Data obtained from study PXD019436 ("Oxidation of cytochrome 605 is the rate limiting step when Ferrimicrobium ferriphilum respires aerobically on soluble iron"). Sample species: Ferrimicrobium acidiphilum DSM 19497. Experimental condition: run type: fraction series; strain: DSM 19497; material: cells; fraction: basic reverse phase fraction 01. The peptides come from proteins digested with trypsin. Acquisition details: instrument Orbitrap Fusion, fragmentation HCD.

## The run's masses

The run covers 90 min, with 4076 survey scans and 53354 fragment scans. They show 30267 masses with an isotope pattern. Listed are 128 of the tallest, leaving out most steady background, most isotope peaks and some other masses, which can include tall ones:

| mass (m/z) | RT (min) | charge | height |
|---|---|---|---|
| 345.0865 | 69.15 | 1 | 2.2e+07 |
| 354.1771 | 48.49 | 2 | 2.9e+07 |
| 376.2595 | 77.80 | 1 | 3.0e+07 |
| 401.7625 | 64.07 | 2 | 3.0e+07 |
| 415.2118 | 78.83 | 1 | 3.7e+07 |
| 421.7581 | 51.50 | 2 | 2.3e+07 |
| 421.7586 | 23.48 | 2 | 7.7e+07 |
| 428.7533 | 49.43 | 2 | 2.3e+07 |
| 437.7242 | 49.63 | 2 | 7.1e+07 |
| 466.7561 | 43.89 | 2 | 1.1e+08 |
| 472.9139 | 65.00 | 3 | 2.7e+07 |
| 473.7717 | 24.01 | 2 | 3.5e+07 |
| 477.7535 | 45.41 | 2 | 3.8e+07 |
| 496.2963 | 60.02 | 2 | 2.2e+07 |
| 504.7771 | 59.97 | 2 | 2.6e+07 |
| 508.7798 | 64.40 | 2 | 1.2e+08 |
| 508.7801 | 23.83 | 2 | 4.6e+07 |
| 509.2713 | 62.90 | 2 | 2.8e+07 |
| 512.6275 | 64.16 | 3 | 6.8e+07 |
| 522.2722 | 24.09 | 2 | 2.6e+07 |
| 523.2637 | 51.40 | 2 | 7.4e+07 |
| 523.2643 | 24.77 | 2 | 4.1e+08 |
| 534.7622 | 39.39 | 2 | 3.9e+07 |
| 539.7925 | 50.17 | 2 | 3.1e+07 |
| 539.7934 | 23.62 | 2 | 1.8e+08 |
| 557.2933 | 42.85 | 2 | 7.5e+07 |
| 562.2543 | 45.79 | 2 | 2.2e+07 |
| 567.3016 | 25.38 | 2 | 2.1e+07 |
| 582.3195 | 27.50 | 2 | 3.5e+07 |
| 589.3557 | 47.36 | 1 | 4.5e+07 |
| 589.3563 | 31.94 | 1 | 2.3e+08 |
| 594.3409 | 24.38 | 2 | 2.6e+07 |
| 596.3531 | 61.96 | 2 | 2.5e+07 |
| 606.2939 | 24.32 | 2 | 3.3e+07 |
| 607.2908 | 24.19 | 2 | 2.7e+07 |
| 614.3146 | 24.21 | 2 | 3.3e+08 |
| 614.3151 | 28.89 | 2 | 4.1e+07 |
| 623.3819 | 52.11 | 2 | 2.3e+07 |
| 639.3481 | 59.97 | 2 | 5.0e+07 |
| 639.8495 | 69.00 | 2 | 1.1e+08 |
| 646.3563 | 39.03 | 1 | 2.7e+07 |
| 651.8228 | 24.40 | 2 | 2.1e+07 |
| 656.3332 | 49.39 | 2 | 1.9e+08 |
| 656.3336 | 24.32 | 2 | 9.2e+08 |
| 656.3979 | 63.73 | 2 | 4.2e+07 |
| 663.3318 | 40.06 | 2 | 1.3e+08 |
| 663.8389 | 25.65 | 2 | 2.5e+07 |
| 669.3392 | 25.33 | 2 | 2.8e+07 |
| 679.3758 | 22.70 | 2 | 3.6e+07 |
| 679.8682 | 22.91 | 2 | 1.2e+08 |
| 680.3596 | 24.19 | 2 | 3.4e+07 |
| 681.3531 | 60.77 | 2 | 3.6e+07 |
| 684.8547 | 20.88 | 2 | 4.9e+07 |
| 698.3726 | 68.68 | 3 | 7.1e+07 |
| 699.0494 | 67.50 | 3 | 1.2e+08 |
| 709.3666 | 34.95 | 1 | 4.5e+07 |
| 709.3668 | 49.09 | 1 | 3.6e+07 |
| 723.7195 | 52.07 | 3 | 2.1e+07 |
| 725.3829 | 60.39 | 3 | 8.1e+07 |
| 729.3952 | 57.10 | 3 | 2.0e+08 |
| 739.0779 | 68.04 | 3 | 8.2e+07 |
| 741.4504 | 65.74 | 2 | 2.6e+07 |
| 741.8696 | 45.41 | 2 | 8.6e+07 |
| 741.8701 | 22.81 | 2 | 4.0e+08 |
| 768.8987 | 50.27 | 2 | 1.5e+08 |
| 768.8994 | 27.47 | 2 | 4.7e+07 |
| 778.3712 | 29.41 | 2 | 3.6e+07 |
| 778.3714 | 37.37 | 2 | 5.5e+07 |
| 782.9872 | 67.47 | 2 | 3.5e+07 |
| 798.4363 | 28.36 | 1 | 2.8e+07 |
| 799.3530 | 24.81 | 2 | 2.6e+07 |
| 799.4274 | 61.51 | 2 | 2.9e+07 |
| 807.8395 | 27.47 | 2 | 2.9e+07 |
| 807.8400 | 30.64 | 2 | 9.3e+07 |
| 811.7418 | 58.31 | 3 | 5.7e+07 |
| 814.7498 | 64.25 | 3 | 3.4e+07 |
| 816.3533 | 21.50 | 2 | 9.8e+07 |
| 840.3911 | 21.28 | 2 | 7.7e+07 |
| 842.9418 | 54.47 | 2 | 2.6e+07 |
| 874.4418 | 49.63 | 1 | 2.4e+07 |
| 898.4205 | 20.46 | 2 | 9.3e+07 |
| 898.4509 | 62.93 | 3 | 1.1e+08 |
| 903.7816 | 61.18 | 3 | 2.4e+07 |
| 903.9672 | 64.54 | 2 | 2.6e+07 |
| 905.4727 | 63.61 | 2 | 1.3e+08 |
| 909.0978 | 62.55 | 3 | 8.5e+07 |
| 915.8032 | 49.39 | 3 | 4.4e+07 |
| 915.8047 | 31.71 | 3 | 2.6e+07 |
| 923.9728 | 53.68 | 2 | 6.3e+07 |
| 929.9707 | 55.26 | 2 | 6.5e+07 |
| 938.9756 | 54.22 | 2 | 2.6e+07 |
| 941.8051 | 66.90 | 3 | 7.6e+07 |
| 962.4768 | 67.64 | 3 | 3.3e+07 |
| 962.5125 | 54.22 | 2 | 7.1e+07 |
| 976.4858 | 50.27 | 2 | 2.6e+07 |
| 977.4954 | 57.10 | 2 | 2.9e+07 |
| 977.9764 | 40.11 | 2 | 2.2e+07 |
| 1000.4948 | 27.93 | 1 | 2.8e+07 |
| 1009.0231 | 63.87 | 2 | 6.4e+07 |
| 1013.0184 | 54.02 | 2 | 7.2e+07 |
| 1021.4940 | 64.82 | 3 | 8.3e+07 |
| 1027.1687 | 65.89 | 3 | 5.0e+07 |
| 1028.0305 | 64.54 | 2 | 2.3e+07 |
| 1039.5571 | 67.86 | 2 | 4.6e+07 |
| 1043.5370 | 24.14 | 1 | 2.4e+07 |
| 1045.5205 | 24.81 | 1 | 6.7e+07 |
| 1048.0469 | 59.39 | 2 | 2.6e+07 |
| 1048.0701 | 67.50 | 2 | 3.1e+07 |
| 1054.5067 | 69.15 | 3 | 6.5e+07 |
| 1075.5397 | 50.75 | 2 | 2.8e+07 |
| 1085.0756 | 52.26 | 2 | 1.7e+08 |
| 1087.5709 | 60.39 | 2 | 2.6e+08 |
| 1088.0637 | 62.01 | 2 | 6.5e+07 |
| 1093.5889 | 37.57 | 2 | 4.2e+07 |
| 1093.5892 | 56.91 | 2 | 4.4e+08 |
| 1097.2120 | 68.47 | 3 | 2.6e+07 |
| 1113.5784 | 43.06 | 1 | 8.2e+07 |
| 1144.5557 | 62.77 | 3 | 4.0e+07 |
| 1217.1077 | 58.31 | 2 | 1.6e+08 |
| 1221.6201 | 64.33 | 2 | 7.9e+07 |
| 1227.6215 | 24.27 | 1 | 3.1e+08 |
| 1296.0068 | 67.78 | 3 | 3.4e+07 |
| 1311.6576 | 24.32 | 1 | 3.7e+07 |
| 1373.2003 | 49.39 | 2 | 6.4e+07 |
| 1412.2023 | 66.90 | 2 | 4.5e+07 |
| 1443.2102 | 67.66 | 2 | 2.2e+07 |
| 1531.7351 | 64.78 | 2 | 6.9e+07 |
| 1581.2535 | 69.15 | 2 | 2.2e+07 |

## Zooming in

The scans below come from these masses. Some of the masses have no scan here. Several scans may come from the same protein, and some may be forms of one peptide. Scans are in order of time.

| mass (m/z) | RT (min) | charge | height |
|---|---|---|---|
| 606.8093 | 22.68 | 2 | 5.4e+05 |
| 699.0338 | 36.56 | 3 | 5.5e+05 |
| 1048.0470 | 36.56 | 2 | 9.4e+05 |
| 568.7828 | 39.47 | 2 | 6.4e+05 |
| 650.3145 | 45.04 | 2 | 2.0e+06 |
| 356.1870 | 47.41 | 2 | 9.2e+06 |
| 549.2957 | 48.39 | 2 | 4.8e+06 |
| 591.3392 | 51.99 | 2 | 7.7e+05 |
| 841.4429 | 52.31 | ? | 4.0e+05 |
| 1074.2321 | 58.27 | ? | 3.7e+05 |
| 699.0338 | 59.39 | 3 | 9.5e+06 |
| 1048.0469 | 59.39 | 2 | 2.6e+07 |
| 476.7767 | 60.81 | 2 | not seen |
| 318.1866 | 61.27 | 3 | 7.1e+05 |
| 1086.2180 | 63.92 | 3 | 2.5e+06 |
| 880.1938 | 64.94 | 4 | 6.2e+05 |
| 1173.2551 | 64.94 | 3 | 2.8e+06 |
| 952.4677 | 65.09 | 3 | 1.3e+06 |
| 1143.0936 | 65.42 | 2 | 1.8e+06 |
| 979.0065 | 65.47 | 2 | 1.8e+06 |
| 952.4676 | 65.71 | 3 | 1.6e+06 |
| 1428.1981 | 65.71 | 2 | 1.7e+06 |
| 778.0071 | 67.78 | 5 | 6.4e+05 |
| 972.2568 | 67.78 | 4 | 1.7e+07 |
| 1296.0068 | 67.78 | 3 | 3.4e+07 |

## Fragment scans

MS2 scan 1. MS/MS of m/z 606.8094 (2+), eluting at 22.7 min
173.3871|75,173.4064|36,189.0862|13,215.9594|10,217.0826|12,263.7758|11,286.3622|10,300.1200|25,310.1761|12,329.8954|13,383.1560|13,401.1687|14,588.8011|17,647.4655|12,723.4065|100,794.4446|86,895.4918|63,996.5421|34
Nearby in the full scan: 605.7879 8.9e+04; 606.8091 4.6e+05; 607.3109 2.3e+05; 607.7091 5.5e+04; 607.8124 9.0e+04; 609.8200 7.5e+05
Leading candidate: DTTTAGAVSVYK (90%)
Annotation: 189.0862 is a2 | 217.0826 is b2 | 300.1200 is b3-H2O | 310.1761 is y2 | 401.1687 is b4-H2O | 723.4065 is y7 | 794.4446 is y8 | 895.4918 is y9 | 996.5421 is y10

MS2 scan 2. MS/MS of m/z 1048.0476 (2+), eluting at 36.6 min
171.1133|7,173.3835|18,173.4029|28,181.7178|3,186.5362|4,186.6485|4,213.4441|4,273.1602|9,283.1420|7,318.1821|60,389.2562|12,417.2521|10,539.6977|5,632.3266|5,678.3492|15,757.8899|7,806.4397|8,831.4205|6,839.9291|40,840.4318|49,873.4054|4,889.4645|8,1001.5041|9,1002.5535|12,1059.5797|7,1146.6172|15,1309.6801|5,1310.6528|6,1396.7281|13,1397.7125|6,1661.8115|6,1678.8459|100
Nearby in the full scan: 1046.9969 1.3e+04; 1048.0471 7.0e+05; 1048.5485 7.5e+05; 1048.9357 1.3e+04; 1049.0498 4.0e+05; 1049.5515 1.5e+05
Leading candidate: AVFVPNASYSGPVKPSLSQF (99%)
Annotation: 171.1133 is b2 | 283.1420 is internal PNA | 318.1821 is b3 | 389.2562 is a4 | 417.2521 is b4 | 678.3492 is y6 | 757.8899 is b15++ | 806.4397 is y7 | 831.4205 is y16-NH3++ | 839.9291 is y16++ | 840.4318 is y16++ isotope | 889.4645 is y17++ | 1002.5535 is y9 | 1059.5797 is y10 | 1146.6172 is y11 | 1309.6801 is y12 | 1396.7281 is y13 | 1661.8115 is y16-NH3 | 1678.8459 is y16

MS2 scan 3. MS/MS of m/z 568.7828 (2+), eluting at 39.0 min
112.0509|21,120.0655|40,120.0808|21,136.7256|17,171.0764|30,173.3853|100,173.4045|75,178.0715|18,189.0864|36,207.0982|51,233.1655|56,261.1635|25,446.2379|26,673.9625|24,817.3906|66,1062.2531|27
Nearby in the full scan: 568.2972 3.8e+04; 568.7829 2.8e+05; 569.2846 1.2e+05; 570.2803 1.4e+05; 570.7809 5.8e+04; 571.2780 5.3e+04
Leading candidate: FLNAQAGDLST (99%)
Annotation: 120.0655 is y1 | 120.0808 is immonium F | 189.0864 is y2-H2O | 207.0982 is y2 | 233.1655 is a2 | 261.1635 is b2 | 446.2379 is b4 | 817.3906 is b8

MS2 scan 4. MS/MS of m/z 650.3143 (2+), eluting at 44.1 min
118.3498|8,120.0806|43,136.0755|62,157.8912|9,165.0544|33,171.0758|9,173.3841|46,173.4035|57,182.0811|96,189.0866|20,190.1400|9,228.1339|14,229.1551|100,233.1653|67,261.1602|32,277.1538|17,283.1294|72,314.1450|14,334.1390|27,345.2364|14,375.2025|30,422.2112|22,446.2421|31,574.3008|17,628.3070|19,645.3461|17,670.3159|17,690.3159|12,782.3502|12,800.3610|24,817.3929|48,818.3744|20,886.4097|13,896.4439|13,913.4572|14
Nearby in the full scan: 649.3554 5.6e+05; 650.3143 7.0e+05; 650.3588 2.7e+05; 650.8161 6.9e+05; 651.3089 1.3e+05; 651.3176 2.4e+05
Compared with scan 3, the neutral mass is about 163.06 Da heavier. The peaks in common include that scan's b2, b4 and b8. Shifted by that mass: scan 3's y1 to 283.1294 (y2 here).
Leading candidate: FLNAQAGDLSTY (99%)
Annotation: 120.0806 is immonium F | 136.0755 is immonium Y | 171.0758 is internal ST-H2O | 182.0811 is y1 | 189.0866 is internal ST | 228.1339 is internal LN | 233.1653 is a2 | 261.1602 is b2 | 283.1294 is y2 | 314.1450 is internal NAQ | 375.2025 is b3 | 446.2421 is b4 | 574.3008 is b5 | 628.3070 is b6-NH3 | 645.3461 is b6 | 800.3610 is b8-NH3 | 817.3929 is b8 | 913.4572 is b9-NH3

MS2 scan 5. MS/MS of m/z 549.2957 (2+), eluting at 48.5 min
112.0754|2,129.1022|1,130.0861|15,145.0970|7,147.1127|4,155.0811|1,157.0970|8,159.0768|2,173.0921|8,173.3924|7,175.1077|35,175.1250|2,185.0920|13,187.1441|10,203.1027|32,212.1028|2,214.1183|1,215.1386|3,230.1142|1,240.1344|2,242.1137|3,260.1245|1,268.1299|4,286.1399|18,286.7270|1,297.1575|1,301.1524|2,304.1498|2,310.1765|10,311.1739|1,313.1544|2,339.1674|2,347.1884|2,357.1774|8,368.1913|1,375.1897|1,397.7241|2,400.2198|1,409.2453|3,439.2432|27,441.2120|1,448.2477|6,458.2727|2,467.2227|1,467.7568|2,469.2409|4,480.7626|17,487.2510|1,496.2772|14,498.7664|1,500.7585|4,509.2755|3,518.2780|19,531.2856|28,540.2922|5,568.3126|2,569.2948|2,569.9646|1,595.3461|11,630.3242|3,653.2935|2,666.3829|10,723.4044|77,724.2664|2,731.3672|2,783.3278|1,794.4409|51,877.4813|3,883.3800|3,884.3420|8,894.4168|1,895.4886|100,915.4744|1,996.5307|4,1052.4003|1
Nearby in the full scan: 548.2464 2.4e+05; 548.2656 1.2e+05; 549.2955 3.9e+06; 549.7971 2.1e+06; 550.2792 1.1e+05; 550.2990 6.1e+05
Compared with scan 1, the neutral mass is about 115.03 Da lighter. The peaks in common include that scan's y2, y7, y8, y9 and y10.
Leading candidate: TTTAGAVSVYK (99%)
Annotation: 129.1022 is y1-H2O | 130.0861 is y1-NH3 | 145.0970 is internal TA-CO | 147.1127 is y1 | 155.0811 is internal TA-H2O | 173.0921 is internal TA | 175.1077 is a2 | 185.0920 is b2-H2O | 203.1027 is b2 | 212.1028 is internal TAG-H2O | 230.1142 is internal TAG | 286.1399 is b3-H2O | 301.1524 is internal TAGA | 304.1498 is b3 | 310.1765 is y2 | 357.1774 is b4-H2O | 375.1897 is b4 | 397.7241 is y8++ | 409.2453 is y3 | 439.2432 is y9-H2O++ | 448.2477 is y9++ | 496.2772 is y4 | 498.7664 is y10++ | 540.2922 is precursor-H2O++ | 595.3461 is y5 | 666.3829 is y6 | 723.4044 is y7 | 794.4409 is y8 | 877.4813 is y9-H2O | 895.4886 is y9 | 996.5307 is y10

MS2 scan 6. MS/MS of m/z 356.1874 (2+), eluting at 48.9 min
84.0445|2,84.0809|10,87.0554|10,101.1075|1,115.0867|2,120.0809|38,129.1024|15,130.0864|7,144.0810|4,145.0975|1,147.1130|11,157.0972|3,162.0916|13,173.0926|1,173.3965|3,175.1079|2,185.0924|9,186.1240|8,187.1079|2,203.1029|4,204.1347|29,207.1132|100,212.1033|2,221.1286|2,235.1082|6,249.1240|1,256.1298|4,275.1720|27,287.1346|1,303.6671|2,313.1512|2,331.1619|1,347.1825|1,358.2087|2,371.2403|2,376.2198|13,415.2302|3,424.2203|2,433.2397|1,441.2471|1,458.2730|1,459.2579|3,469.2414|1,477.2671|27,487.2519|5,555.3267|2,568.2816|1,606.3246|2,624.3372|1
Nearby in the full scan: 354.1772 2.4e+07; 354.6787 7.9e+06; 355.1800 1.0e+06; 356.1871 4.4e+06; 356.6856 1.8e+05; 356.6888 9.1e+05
Leading candidate: SFTTAGK (99%)
Annotation: 84.0809 is immonium K-NH3 | 101.1075 is immonium K | 120.0809 is immonium F | 129.1024 is y1-H2O | 130.0864 is y1-NH3 | 145.0975 is internal TA-CO | 147.1130 is y1 | 173.0926 is internal TA | 175.1079 is internal TT-CO | 185.0924 is internal TT-H2O | 186.1240 is y2-H2O | 187.1079 is y2-NH3 | 203.1029 is internal TT | 204.1347 is y2 | 207.1132 is a2 | 221.1286 is internal FT-CO | 235.1082 is b2 | 249.1240 is internal FT | 275.1720 is y3 | 303.6671 is y6-H2O++ | 331.1619 is internal TTAG | 347.1825 is precursor-H2O++ | 358.2087 is y4-H2O | 376.2198 is y4 | 459.2579 is y5-H2O | 477.2671 is y5 | 606.3246 is y6-H2O | 624.3372 is y6

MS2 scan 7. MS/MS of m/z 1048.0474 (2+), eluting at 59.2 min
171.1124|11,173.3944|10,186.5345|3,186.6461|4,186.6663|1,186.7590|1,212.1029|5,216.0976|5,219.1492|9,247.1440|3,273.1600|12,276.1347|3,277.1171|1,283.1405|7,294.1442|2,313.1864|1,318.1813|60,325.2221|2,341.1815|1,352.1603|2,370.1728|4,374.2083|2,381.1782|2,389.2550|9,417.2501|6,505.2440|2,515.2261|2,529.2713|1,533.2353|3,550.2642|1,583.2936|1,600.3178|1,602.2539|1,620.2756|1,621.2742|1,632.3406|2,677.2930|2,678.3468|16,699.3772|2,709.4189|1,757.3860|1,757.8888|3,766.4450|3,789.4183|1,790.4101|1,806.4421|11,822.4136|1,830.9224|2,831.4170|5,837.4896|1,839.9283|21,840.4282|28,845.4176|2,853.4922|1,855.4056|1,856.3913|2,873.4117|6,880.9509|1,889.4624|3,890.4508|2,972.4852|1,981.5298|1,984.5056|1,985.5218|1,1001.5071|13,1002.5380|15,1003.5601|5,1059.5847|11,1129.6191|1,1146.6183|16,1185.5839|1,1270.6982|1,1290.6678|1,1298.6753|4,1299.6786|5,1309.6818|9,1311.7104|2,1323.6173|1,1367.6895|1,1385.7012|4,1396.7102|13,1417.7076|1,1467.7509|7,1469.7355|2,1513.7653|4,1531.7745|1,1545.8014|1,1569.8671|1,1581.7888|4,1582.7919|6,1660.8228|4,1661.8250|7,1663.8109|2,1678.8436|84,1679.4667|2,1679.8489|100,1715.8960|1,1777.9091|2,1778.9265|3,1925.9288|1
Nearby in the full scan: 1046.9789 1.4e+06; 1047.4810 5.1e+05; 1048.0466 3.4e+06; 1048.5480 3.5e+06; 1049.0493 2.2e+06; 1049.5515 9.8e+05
The same precursor as scan 2, but 23 min later. Shared peaks include that scan's y7, y10, y11, y12, y13, y16, y16++ and y17++.
Leading candidate: AVFVPNASYSGPVKPSLSQF (99%)
Annotation: 171.1124 is b2 | 212.1029 is internal PN | 216.0976 is internal SQ | 219.1492 is internal VF-CO | 247.1440 is internal VF | 276.1347 is y2-H2O | 277.1171 is y2-NH3 | 283.1405 is internal PNA | 294.1442 is y2 | 313.1864 is internal KPS | 318.1813 is b3 | 325.2221 is internal PVK | 341.1815 is internal SGPV | 370.1728 is internal PNAS | 381.1782 is y3 | 389.2550 is a4 | 417.2501 is b4 | 533.2353 is internal PNASY | 678.3468 is y6 | 699.3772 is b7 | 789.4183 is y7-NH3 | 806.4421 is y7 | 830.9224 is y16-H2O++ | 831.4170 is y16-NH3++ | 839.9283 is y16++ | 840.4282 is y16++ isotope | 880.9509 is y17-NH3++ | 889.4624 is y17++ | 1059.5847 is y10 | 1146.6183 is y11 | 1309.6818 is y12 | 1396.7102 is y13 | 1467.7509 is y14 | 1581.7888 is y15 | 1582.7919 is y15 isotope | 1660.8228 is y16-H2O | 1661.8250 is y16-NH3 | 1678.8436 is y16 | 1679.8489 is y16 isotope | 1777.9091 is y17 | 1778.9265 is y17 isotope

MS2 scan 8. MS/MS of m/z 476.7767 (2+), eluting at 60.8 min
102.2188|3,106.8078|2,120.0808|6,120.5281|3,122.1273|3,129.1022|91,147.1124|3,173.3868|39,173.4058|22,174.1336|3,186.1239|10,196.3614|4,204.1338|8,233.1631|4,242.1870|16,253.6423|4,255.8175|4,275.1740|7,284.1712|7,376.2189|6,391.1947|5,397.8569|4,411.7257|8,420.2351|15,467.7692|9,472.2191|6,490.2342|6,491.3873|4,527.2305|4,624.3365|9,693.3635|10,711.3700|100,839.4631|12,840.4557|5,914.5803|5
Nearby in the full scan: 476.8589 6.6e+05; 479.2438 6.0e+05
Compared with scan 6, the neutral mass is about 241.18 Da heavier. Recurring here: that scan's y1, y2, y3, y4 and y6.
Leading candidate: LKSFTTAGK (99%)
Annotation: 120.0808 is immonium F | 129.1022 is y1-H2O | 147.1124 is y1 | 186.1239 is y2-H2O | 204.1338 is y2 | 242.1870 is b2 | 275.1740 is y3 | 376.2189 is y4 | 411.7257 is y8-NH3++ | 420.2351 is y8++ | 467.7692 is precursor-H2O++ | 624.3365 is y6 | 693.3635 is y7-H2O | 711.3700 is y7 | 839.4631 is y8

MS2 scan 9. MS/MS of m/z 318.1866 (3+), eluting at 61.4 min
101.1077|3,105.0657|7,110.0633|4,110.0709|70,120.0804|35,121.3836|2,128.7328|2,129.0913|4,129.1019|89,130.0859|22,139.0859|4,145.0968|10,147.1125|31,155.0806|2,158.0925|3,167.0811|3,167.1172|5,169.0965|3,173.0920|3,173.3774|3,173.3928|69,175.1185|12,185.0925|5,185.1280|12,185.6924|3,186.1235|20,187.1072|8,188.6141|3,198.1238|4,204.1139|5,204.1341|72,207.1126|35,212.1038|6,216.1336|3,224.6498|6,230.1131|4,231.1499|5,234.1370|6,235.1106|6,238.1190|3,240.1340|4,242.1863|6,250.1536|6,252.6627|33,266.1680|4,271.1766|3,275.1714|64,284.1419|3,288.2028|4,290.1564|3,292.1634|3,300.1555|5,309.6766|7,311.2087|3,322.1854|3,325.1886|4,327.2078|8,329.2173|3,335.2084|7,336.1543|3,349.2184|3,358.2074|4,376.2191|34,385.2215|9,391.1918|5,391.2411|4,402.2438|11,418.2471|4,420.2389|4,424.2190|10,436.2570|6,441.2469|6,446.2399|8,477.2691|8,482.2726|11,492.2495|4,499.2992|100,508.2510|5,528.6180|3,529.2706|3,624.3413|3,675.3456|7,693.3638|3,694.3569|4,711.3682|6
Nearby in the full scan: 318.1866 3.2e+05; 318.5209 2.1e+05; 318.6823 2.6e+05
The same neutral mass as scan 8, at another charge. Shared peaks include that scan's b2, y1, y2, y3, y4, y6, y7 and y8++.
Leading candidate: LKSFTTAGK (99%)
Annotation: 101.1077 is immonium K | 120.0804 is immonium F | 129.1019 is y1-H2O | 130.0859 is y1-NH3 | 147.1125 is y1 | 186.1235 is y2-H2O | 187.1072 is y2-NH3 | 188.6141 is y4++ | 204.1341 is y2 | 212.1038 is internal TAG-H2O | 230.1131 is internal TAG | 242.1863 is b2 | 275.1714 is y3 | 311.2087 is b3-H2O | 329.2173 is b3 | 336.1543 is internal SFT | 358.2074 is y4-H2O | 376.2191 is y4 | 420.2389 is y8++ | 477.2691 is y5 | 624.3413 is y6 | 693.3638 is y7-H2O | 711.3682 is y7

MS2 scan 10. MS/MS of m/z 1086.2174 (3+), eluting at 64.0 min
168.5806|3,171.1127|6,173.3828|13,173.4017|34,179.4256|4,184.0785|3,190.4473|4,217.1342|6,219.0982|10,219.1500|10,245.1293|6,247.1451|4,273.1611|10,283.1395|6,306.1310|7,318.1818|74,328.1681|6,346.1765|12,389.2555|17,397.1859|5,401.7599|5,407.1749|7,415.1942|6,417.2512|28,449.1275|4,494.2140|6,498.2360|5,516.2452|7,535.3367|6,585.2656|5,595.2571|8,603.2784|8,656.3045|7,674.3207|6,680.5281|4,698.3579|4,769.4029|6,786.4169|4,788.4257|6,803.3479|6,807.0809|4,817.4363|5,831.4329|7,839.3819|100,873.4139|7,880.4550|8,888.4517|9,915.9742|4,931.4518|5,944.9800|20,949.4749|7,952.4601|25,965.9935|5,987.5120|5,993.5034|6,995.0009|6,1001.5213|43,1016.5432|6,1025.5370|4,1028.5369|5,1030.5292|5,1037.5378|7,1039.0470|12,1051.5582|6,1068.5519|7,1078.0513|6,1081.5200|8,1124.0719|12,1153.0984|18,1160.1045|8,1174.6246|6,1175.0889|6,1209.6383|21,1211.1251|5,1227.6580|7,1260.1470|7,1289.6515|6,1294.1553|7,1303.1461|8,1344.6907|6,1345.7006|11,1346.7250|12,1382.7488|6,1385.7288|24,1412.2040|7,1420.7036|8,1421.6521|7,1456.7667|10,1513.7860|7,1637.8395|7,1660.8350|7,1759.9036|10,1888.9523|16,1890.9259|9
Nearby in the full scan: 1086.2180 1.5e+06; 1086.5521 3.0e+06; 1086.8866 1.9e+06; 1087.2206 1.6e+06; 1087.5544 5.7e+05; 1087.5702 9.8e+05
Relative to scan 2, the neutral mass is about 1161.55 Da heavier. Shared peaks include that scan's b2, b3 and b4. Moved by the same mass, divided by the ion's charge: scan 2's y16++ to 1420.7036 (y27++ here).
Leading candidate: AVFVPNASYSGPVKPSLSQFVELPFTSTSAE (99%)
Annotation: 171.1127 is b2 | 219.0982 is y2 | 283.1395 is internal PNA | 306.1310 is y3 | 318.1818 is b3 | 328.1681 is internal PFT-H2O | 346.1765 is internal PFT | 389.2555 is a4 | 407.1749 is y4 | 417.2512 is b4 | 494.2140 is y5 | 595.2571 is y6 | 786.4169 is b8 | 839.3819 is y8 | 949.4749 is b9 | 952.4601 is y9 | 1025.5370 is y19-NH3++ | 1030.5292 is b20-NH3++ | 1039.0470 is b20++ | 1081.5200 is y10 | 1153.0984 is b22++ | 1209.6383 is b23++ | 1289.6515 is b13 | 1412.2040 is y27-NH3++ | 1420.7036 is y27++

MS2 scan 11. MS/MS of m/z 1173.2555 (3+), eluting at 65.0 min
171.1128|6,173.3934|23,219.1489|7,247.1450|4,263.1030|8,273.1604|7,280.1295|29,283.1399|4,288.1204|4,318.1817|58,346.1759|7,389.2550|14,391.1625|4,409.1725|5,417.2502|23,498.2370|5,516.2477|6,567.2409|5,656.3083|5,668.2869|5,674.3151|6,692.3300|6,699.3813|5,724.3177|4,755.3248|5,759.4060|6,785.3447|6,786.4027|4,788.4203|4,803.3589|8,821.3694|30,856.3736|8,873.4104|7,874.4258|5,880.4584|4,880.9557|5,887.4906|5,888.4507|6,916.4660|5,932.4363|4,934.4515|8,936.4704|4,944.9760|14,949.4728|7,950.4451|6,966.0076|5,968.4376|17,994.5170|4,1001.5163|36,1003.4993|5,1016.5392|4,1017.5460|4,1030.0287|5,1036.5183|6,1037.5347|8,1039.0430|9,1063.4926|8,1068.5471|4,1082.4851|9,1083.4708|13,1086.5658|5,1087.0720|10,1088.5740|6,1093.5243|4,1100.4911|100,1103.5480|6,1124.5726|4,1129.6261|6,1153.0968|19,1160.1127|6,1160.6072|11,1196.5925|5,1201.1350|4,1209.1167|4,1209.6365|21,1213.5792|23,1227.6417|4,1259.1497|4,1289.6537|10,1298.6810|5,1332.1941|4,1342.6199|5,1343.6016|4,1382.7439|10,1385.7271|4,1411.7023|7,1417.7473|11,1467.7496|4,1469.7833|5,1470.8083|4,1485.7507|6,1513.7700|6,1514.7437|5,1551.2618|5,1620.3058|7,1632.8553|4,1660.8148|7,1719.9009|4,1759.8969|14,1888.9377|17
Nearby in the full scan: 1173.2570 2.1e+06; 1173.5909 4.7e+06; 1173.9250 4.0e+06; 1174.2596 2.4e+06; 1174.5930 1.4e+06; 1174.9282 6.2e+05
Compared with scan 10, this peptide measures about 261.11 Da heavier. Shared peaks include that scan's b2, b3, b4, b9, b13, b20++, b22++ and b23++. Moved by the same mass: that scan's y3 to 567.2409 (y5 here), y4 to 668.2869 (y6 here), y5 to 755.3248 (y7 here), y6 to 856.3736 (y8 here), y8 to 1100.4911 (y10 here).
Leading candidate: AVFVPNASYSGPVKPSLSQFVELPFTSTSAEFN (99%)
Annotation: 171.1128 is b2 | 219.1489 is internal VF-CO | 247.1450 is internal VF | 263.1030 is y2-NH3 | 280.1295 is y2 | 283.1399 is internal PNA | 288.1204 is internal SAE | 318.1817 is b3 | 346.1759 is internal PFT | 389.2550 is a4 | 391.1625 is y3-H2O | 409.1725 is y3 | 417.2502 is b4 | 567.2409 is y5 | 668.2869 is y6 | 699.3813 is b7 | 755.3248 is y7 | 856.3736 is y8 | 949.4728 is b9 | 1030.0287 is b20-H2O++ | 1036.5183 is b10 | 1039.0430 is b20++ | 1082.4851 is y10-H2O | 1083.4708 is y10-NH3 | 1088.5740 is b21++ | 1093.5243 is b11 | 1100.4911 is y10 | 1153.0968 is b22++ | 1201.1350 is b23-NH3++ | 1209.6365 is b23++ | 1213.5792 is y11 | 1289.6537 is b13 | 1342.6199 is y12 | 1417.7473 is b14 | 1467.7496 is b28-NH3++ | 1551.2618 is y29++

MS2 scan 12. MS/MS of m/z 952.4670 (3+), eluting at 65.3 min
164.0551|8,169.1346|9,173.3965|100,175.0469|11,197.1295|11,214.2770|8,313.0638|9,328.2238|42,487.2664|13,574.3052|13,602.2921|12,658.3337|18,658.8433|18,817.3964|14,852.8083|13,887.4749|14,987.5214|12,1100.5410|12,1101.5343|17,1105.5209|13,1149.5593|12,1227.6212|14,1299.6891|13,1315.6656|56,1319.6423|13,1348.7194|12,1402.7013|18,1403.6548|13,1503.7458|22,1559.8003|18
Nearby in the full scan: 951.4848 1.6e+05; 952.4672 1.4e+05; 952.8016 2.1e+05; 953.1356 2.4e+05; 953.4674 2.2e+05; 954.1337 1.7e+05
Leading candidate: FLNAQAGDLSTYATSPIW[+31.9898]SVVDGPWK (40%)
Annotation: 487.2664 is y4 | 574.3052 is b5 | 602.2921 is y5 | 658.3337 is y11++ | 817.3964 is b8 | 887.4749 is y8 | 1100.5410 is b11-H2O | 1101.5343 is b11-NH3 | 1105.5209 is y9 | 1315.6656 is y11 | 1402.7013 is y12 | 1503.7458 is y13

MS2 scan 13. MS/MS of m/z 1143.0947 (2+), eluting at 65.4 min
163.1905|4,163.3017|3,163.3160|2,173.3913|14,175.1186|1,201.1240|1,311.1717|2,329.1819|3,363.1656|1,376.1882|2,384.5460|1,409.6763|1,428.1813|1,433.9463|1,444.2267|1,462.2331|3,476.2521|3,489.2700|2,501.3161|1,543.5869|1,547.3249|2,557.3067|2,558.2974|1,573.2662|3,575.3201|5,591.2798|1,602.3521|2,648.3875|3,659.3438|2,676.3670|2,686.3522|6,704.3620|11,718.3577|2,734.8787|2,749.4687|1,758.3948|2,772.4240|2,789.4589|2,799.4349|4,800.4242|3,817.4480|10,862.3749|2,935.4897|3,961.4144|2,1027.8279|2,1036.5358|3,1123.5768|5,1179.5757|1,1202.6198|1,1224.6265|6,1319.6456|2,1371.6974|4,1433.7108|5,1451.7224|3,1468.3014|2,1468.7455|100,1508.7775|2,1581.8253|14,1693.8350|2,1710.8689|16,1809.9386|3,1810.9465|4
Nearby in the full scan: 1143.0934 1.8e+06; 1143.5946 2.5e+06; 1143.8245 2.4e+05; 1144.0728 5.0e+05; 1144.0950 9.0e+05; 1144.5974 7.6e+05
Leading candidate: LSQFVELPFTSTSAEFNVLR (99%)
Annotation: 175.1186 is y1 | 201.1240 is b2 | 311.1717 is b3-H2O | 329.1819 is b3 | 363.1656 is internal SQF | 376.1882 is internal FVE | 462.2331 is internal SQFV | 476.2521 is b4 | 489.2700 is internal FVEL | 501.3161 is y4 | 547.3249 is a5 | 557.3067 is b5-H2O | 558.2974 is b5-NH3 | 575.3201 is b5 | 648.3875 is y5 | 676.3670 is a6 | 686.3522 is y12++ | 704.3620 is b6 | 734.8787 is y13++ | 799.4349 is b7-H2O | 800.4242 is b7-NH3 | 817.4480 is b7 | 935.4897 is y8 | 1036.5358 is y9 | 1123.5768 is y10 | 1224.6265 is y11 | 1371.6974 is y12 | 1451.7224 is y13-NH3 | 1468.7455 is y13 | 1508.7775 is b14 | 1581.8253 is y14 | 1693.8350 is y15-NH3 | 1710.8689 is y15 | 1809.9386 is y16 | 1810.9465 is y16 isotope

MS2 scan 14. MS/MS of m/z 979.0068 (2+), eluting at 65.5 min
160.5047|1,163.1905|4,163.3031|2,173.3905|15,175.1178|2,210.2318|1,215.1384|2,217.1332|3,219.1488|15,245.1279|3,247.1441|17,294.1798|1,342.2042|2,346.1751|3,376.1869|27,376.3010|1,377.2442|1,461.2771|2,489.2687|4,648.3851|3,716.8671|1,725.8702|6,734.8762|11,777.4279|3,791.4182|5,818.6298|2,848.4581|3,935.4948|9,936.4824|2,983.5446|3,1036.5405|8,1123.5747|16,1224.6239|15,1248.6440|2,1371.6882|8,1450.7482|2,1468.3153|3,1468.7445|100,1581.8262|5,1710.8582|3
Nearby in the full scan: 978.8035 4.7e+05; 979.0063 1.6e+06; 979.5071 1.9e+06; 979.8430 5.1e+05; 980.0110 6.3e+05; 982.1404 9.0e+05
Relative to scan 13, this peptide measures about 328.18 Da lighter. Recurring here: scan 13's y9, y10, y11, y12, y13, y13++, y14 and y15. Shifted by that mass: that scan's b5 to 247.1441 (b2 here), b6 to 376.1869 (b3 here), b7 to 489.2687 (b4 here).
Leading candidate: FVELPFTSTSAEFNVLR (99%)
Annotation: 175.1178 is y1 | 217.1332 is internal PF-CO | 219.1488 is a2 | 245.1279 is internal PF | 247.1441 is b2 | 342.2042 is internal VEL | 346.1751 is internal PFT | 376.1869 is b3 | 461.2771 is a4 | 489.2687 is b4 | 648.3851 is y5 | 725.8702 is y13-H2O++ | 734.8762 is y13++ | 777.4279 is y6 | 791.4182 is y14++ | 848.4581 is y7 | 935.4948 is y8 | 1036.5405 is y9 | 1123.5747 is y10 | 1224.6239 is y11 | 1371.6882 is y12 | 1468.7445 is y13 | 1581.8262 is y14 | 1710.8582 is y15

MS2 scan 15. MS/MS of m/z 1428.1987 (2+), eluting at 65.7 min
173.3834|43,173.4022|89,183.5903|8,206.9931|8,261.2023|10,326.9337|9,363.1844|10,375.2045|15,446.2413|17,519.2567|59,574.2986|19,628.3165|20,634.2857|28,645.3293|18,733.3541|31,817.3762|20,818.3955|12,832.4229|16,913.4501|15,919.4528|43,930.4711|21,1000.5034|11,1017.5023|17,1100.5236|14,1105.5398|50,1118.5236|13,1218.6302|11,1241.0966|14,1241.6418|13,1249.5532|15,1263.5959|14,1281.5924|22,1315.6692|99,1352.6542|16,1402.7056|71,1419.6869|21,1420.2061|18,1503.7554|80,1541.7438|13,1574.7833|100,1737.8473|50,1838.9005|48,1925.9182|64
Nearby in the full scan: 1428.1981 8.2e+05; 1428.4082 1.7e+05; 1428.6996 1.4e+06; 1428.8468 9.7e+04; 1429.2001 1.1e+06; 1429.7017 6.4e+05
Compared with scan 4, this peptide measures about 1555.77 Da heavier. Recurring here: scan 4's b3, b4, b5 and b8. Moved by the same mass: scan 4's y1 to 1737.8473 (y15 here), y2 to 1838.9005 (y16 here).
Leading candidate: FLNAQAGDLSTYATSPIWSVVDGPW[+31.9898]K (85%)
Annotation: 375.2045 is b3 | 446.2413 is b4 | 519.2567 is y4 | 574.2986 is b5 | 628.3165 is b6-NH3 | 634.2857 is y5 | 645.3293 is b6 | 733.3541 is y6 | 817.3762 is b8 | 832.4229 is y7 | 913.4501 is b9-NH3 | 919.4528 is y8 | 930.4711 is b9 | 1017.5023 is b10 | 1105.5398 is y9 | 1218.6302 is y10 | 1241.0966 is y23++ | 1263.5959 is b12-H2O | 1315.6692 is y11 | 1352.6542 is b13 | 1402.7056 is y12 | 1419.6869 is precursor-NH3++ | 1503.7554 is y13 | 1574.7833 is y14 | 1737.8473 is y15 | 1838.9005 is y16 | 1925.9182 is y17

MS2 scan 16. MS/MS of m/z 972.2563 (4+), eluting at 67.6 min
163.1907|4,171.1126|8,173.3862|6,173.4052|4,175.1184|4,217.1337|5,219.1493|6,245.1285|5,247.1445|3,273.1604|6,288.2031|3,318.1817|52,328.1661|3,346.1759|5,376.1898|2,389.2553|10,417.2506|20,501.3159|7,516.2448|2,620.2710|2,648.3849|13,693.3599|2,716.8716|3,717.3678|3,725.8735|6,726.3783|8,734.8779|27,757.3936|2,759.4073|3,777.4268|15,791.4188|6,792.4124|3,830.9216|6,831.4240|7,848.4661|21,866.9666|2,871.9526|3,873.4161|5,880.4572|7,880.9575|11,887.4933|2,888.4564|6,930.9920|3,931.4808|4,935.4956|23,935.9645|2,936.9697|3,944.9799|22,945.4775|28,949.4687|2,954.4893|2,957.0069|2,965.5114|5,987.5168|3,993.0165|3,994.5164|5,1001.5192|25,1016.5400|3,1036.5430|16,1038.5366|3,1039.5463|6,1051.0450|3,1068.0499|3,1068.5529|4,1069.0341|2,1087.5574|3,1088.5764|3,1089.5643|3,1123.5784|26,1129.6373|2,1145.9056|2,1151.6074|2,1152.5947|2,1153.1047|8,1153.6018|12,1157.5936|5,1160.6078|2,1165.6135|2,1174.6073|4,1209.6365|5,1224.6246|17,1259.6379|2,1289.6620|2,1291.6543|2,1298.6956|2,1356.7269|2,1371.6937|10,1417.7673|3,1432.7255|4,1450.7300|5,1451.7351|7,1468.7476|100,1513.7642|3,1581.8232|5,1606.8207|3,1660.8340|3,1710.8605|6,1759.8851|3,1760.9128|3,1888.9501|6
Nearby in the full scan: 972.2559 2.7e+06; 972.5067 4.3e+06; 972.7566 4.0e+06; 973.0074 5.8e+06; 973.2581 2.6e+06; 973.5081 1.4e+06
Relative to scan 11, the neutral mass is about 368.25 Da heavier. Shared peaks include scan 11's b2, b3, b4, b13, b21++, b22++ and b23++. Moved by the same mass: scan 11's y2 to 648.3849 (y5 here), y3 to 777.4268 (y6 here), y5 to 935.4956 (y8 here), y6 to 1036.5430 (y9 here), y7 to 1123.5784 (y10 here).
Leading candidate: AVFVPNASYSGPVKPSLSQFVELPFTSTSAEFNVLR (99%)
Annotation: 171.1126 is b2 | 175.1184 is y1 | 217.1337 is internal PF-CO | 219.1493 is internal VF-CO | 245.1285 is internal PF | 247.1445 is internal VF | 288.2031 is y2 | 318.1817 is b3 | 328.1661 is internal PFT-H2O | 346.1759 is internal PFT | 376.1898 is internal FVE | 389.2553 is a4 | 417.2506 is b4 | 501.3159 is y4 | 620.2710 is internal PNASYS | 648.3849 is y5 | 725.8735 is y13-H2O++ | 726.3783 is y13-H2O++ isotope | 734.8779 is y13++ | 777.4268 is y6 | 791.4188 is y14++ | 792.4124 is b16-H2O++ | 848.4661 is y7 | 935.4956 is y8 | 965.5114 is b19++ | 1036.5430 is y9 | 1088.5764 is b21++ | 1123.5784 is y10 | 1153.1047 is b22++ | 1153.6018 is b22++ isotope | 1209.6365 is b23++ | 1224.6246 is y11 | 1289.6620 is b13 | 1371.6937 is y12 | 1450.7300 is y13-H2O | 1451.7351 is y13-NH3 | 1468.7476 is y13 | 1581.8232 is y14 | 1710.8605 is y15

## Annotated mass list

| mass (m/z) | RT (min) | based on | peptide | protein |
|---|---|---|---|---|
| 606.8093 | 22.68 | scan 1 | DTTTAGAVSVYK | oppA |
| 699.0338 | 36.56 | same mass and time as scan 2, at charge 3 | AVFVPNASYSGPVKPSLSQF | oppA |
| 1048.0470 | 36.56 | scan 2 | AVFVPNASYSGPVKPSLSQF | oppA |
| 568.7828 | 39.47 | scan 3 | FLNAQAGDLST | oppA |
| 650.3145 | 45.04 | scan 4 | FLNAQAGDLSTY | oppA |
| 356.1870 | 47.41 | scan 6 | SFTTAGK | oppA |
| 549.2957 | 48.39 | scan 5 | TTTAGAVSVYK | oppA |
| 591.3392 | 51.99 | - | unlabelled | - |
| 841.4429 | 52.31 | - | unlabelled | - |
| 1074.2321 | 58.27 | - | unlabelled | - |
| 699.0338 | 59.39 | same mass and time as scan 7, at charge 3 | AVFVPNASYSGPVKPSLSQF | oppA |
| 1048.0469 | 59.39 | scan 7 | AVFVPNASYSGPVKPSLSQF | oppA |
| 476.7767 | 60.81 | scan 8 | LKSFTTAGK | oppA |
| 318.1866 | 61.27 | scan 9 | LKSFTTAGK | oppA |
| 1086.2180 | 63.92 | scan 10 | AVFVPNASYSGPVKPSLSQFVELPFTSTSAE | oppA |
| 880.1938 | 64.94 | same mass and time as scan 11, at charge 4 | AVFVPNASYSGPVKPSLSQFVELPFTSTSAEFN | oppA |
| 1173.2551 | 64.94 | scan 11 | AVFVPNASYSGPVKPSLSQFVELPFTSTSAEFN | oppA |
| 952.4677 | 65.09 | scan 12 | FLNAQAGDLSTYATSPIW[+31.9898]SVVDGPWK (only a guess) | oppA, if the peptide is right |
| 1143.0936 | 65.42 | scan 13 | LSQFVELPFTSTSAEFNVLR | oppA |
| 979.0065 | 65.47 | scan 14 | FVELPFTSTSAEFNVLR | oppA |
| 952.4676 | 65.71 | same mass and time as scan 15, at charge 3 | FLNAQAGDLSTYATSPIWSVVDGPW[+31.9898]K | oppA |
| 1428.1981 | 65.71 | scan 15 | FLNAQAGDLSTYATSPIWSVVDGPW[+31.9898]K | oppA |
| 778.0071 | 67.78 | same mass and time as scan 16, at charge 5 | AVFVPNASYSGPVKPSLSQFVELPFTSTSAEFNVLR | oppA |
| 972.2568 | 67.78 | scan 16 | AVFVPNASYSGPVKPSLSQFVELPFTSTSAEFNVLR | oppA |
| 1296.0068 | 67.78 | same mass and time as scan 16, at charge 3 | AVFVPNASYSGPVKPSLSQFVELPFTSTSAEFNVLR | oppA |

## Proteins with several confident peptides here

- Scans 1, 2, 3, 4, 5, 6, 7, 8, 9, 10, 11, 13, 14, 15 and 16: 13 peptides of Periplasmic oligopeptide-binding protein (oppA, A0A0D8FXN5). These scans cover residues 231-313 of its 626 residues. Scan 12 may belong here too.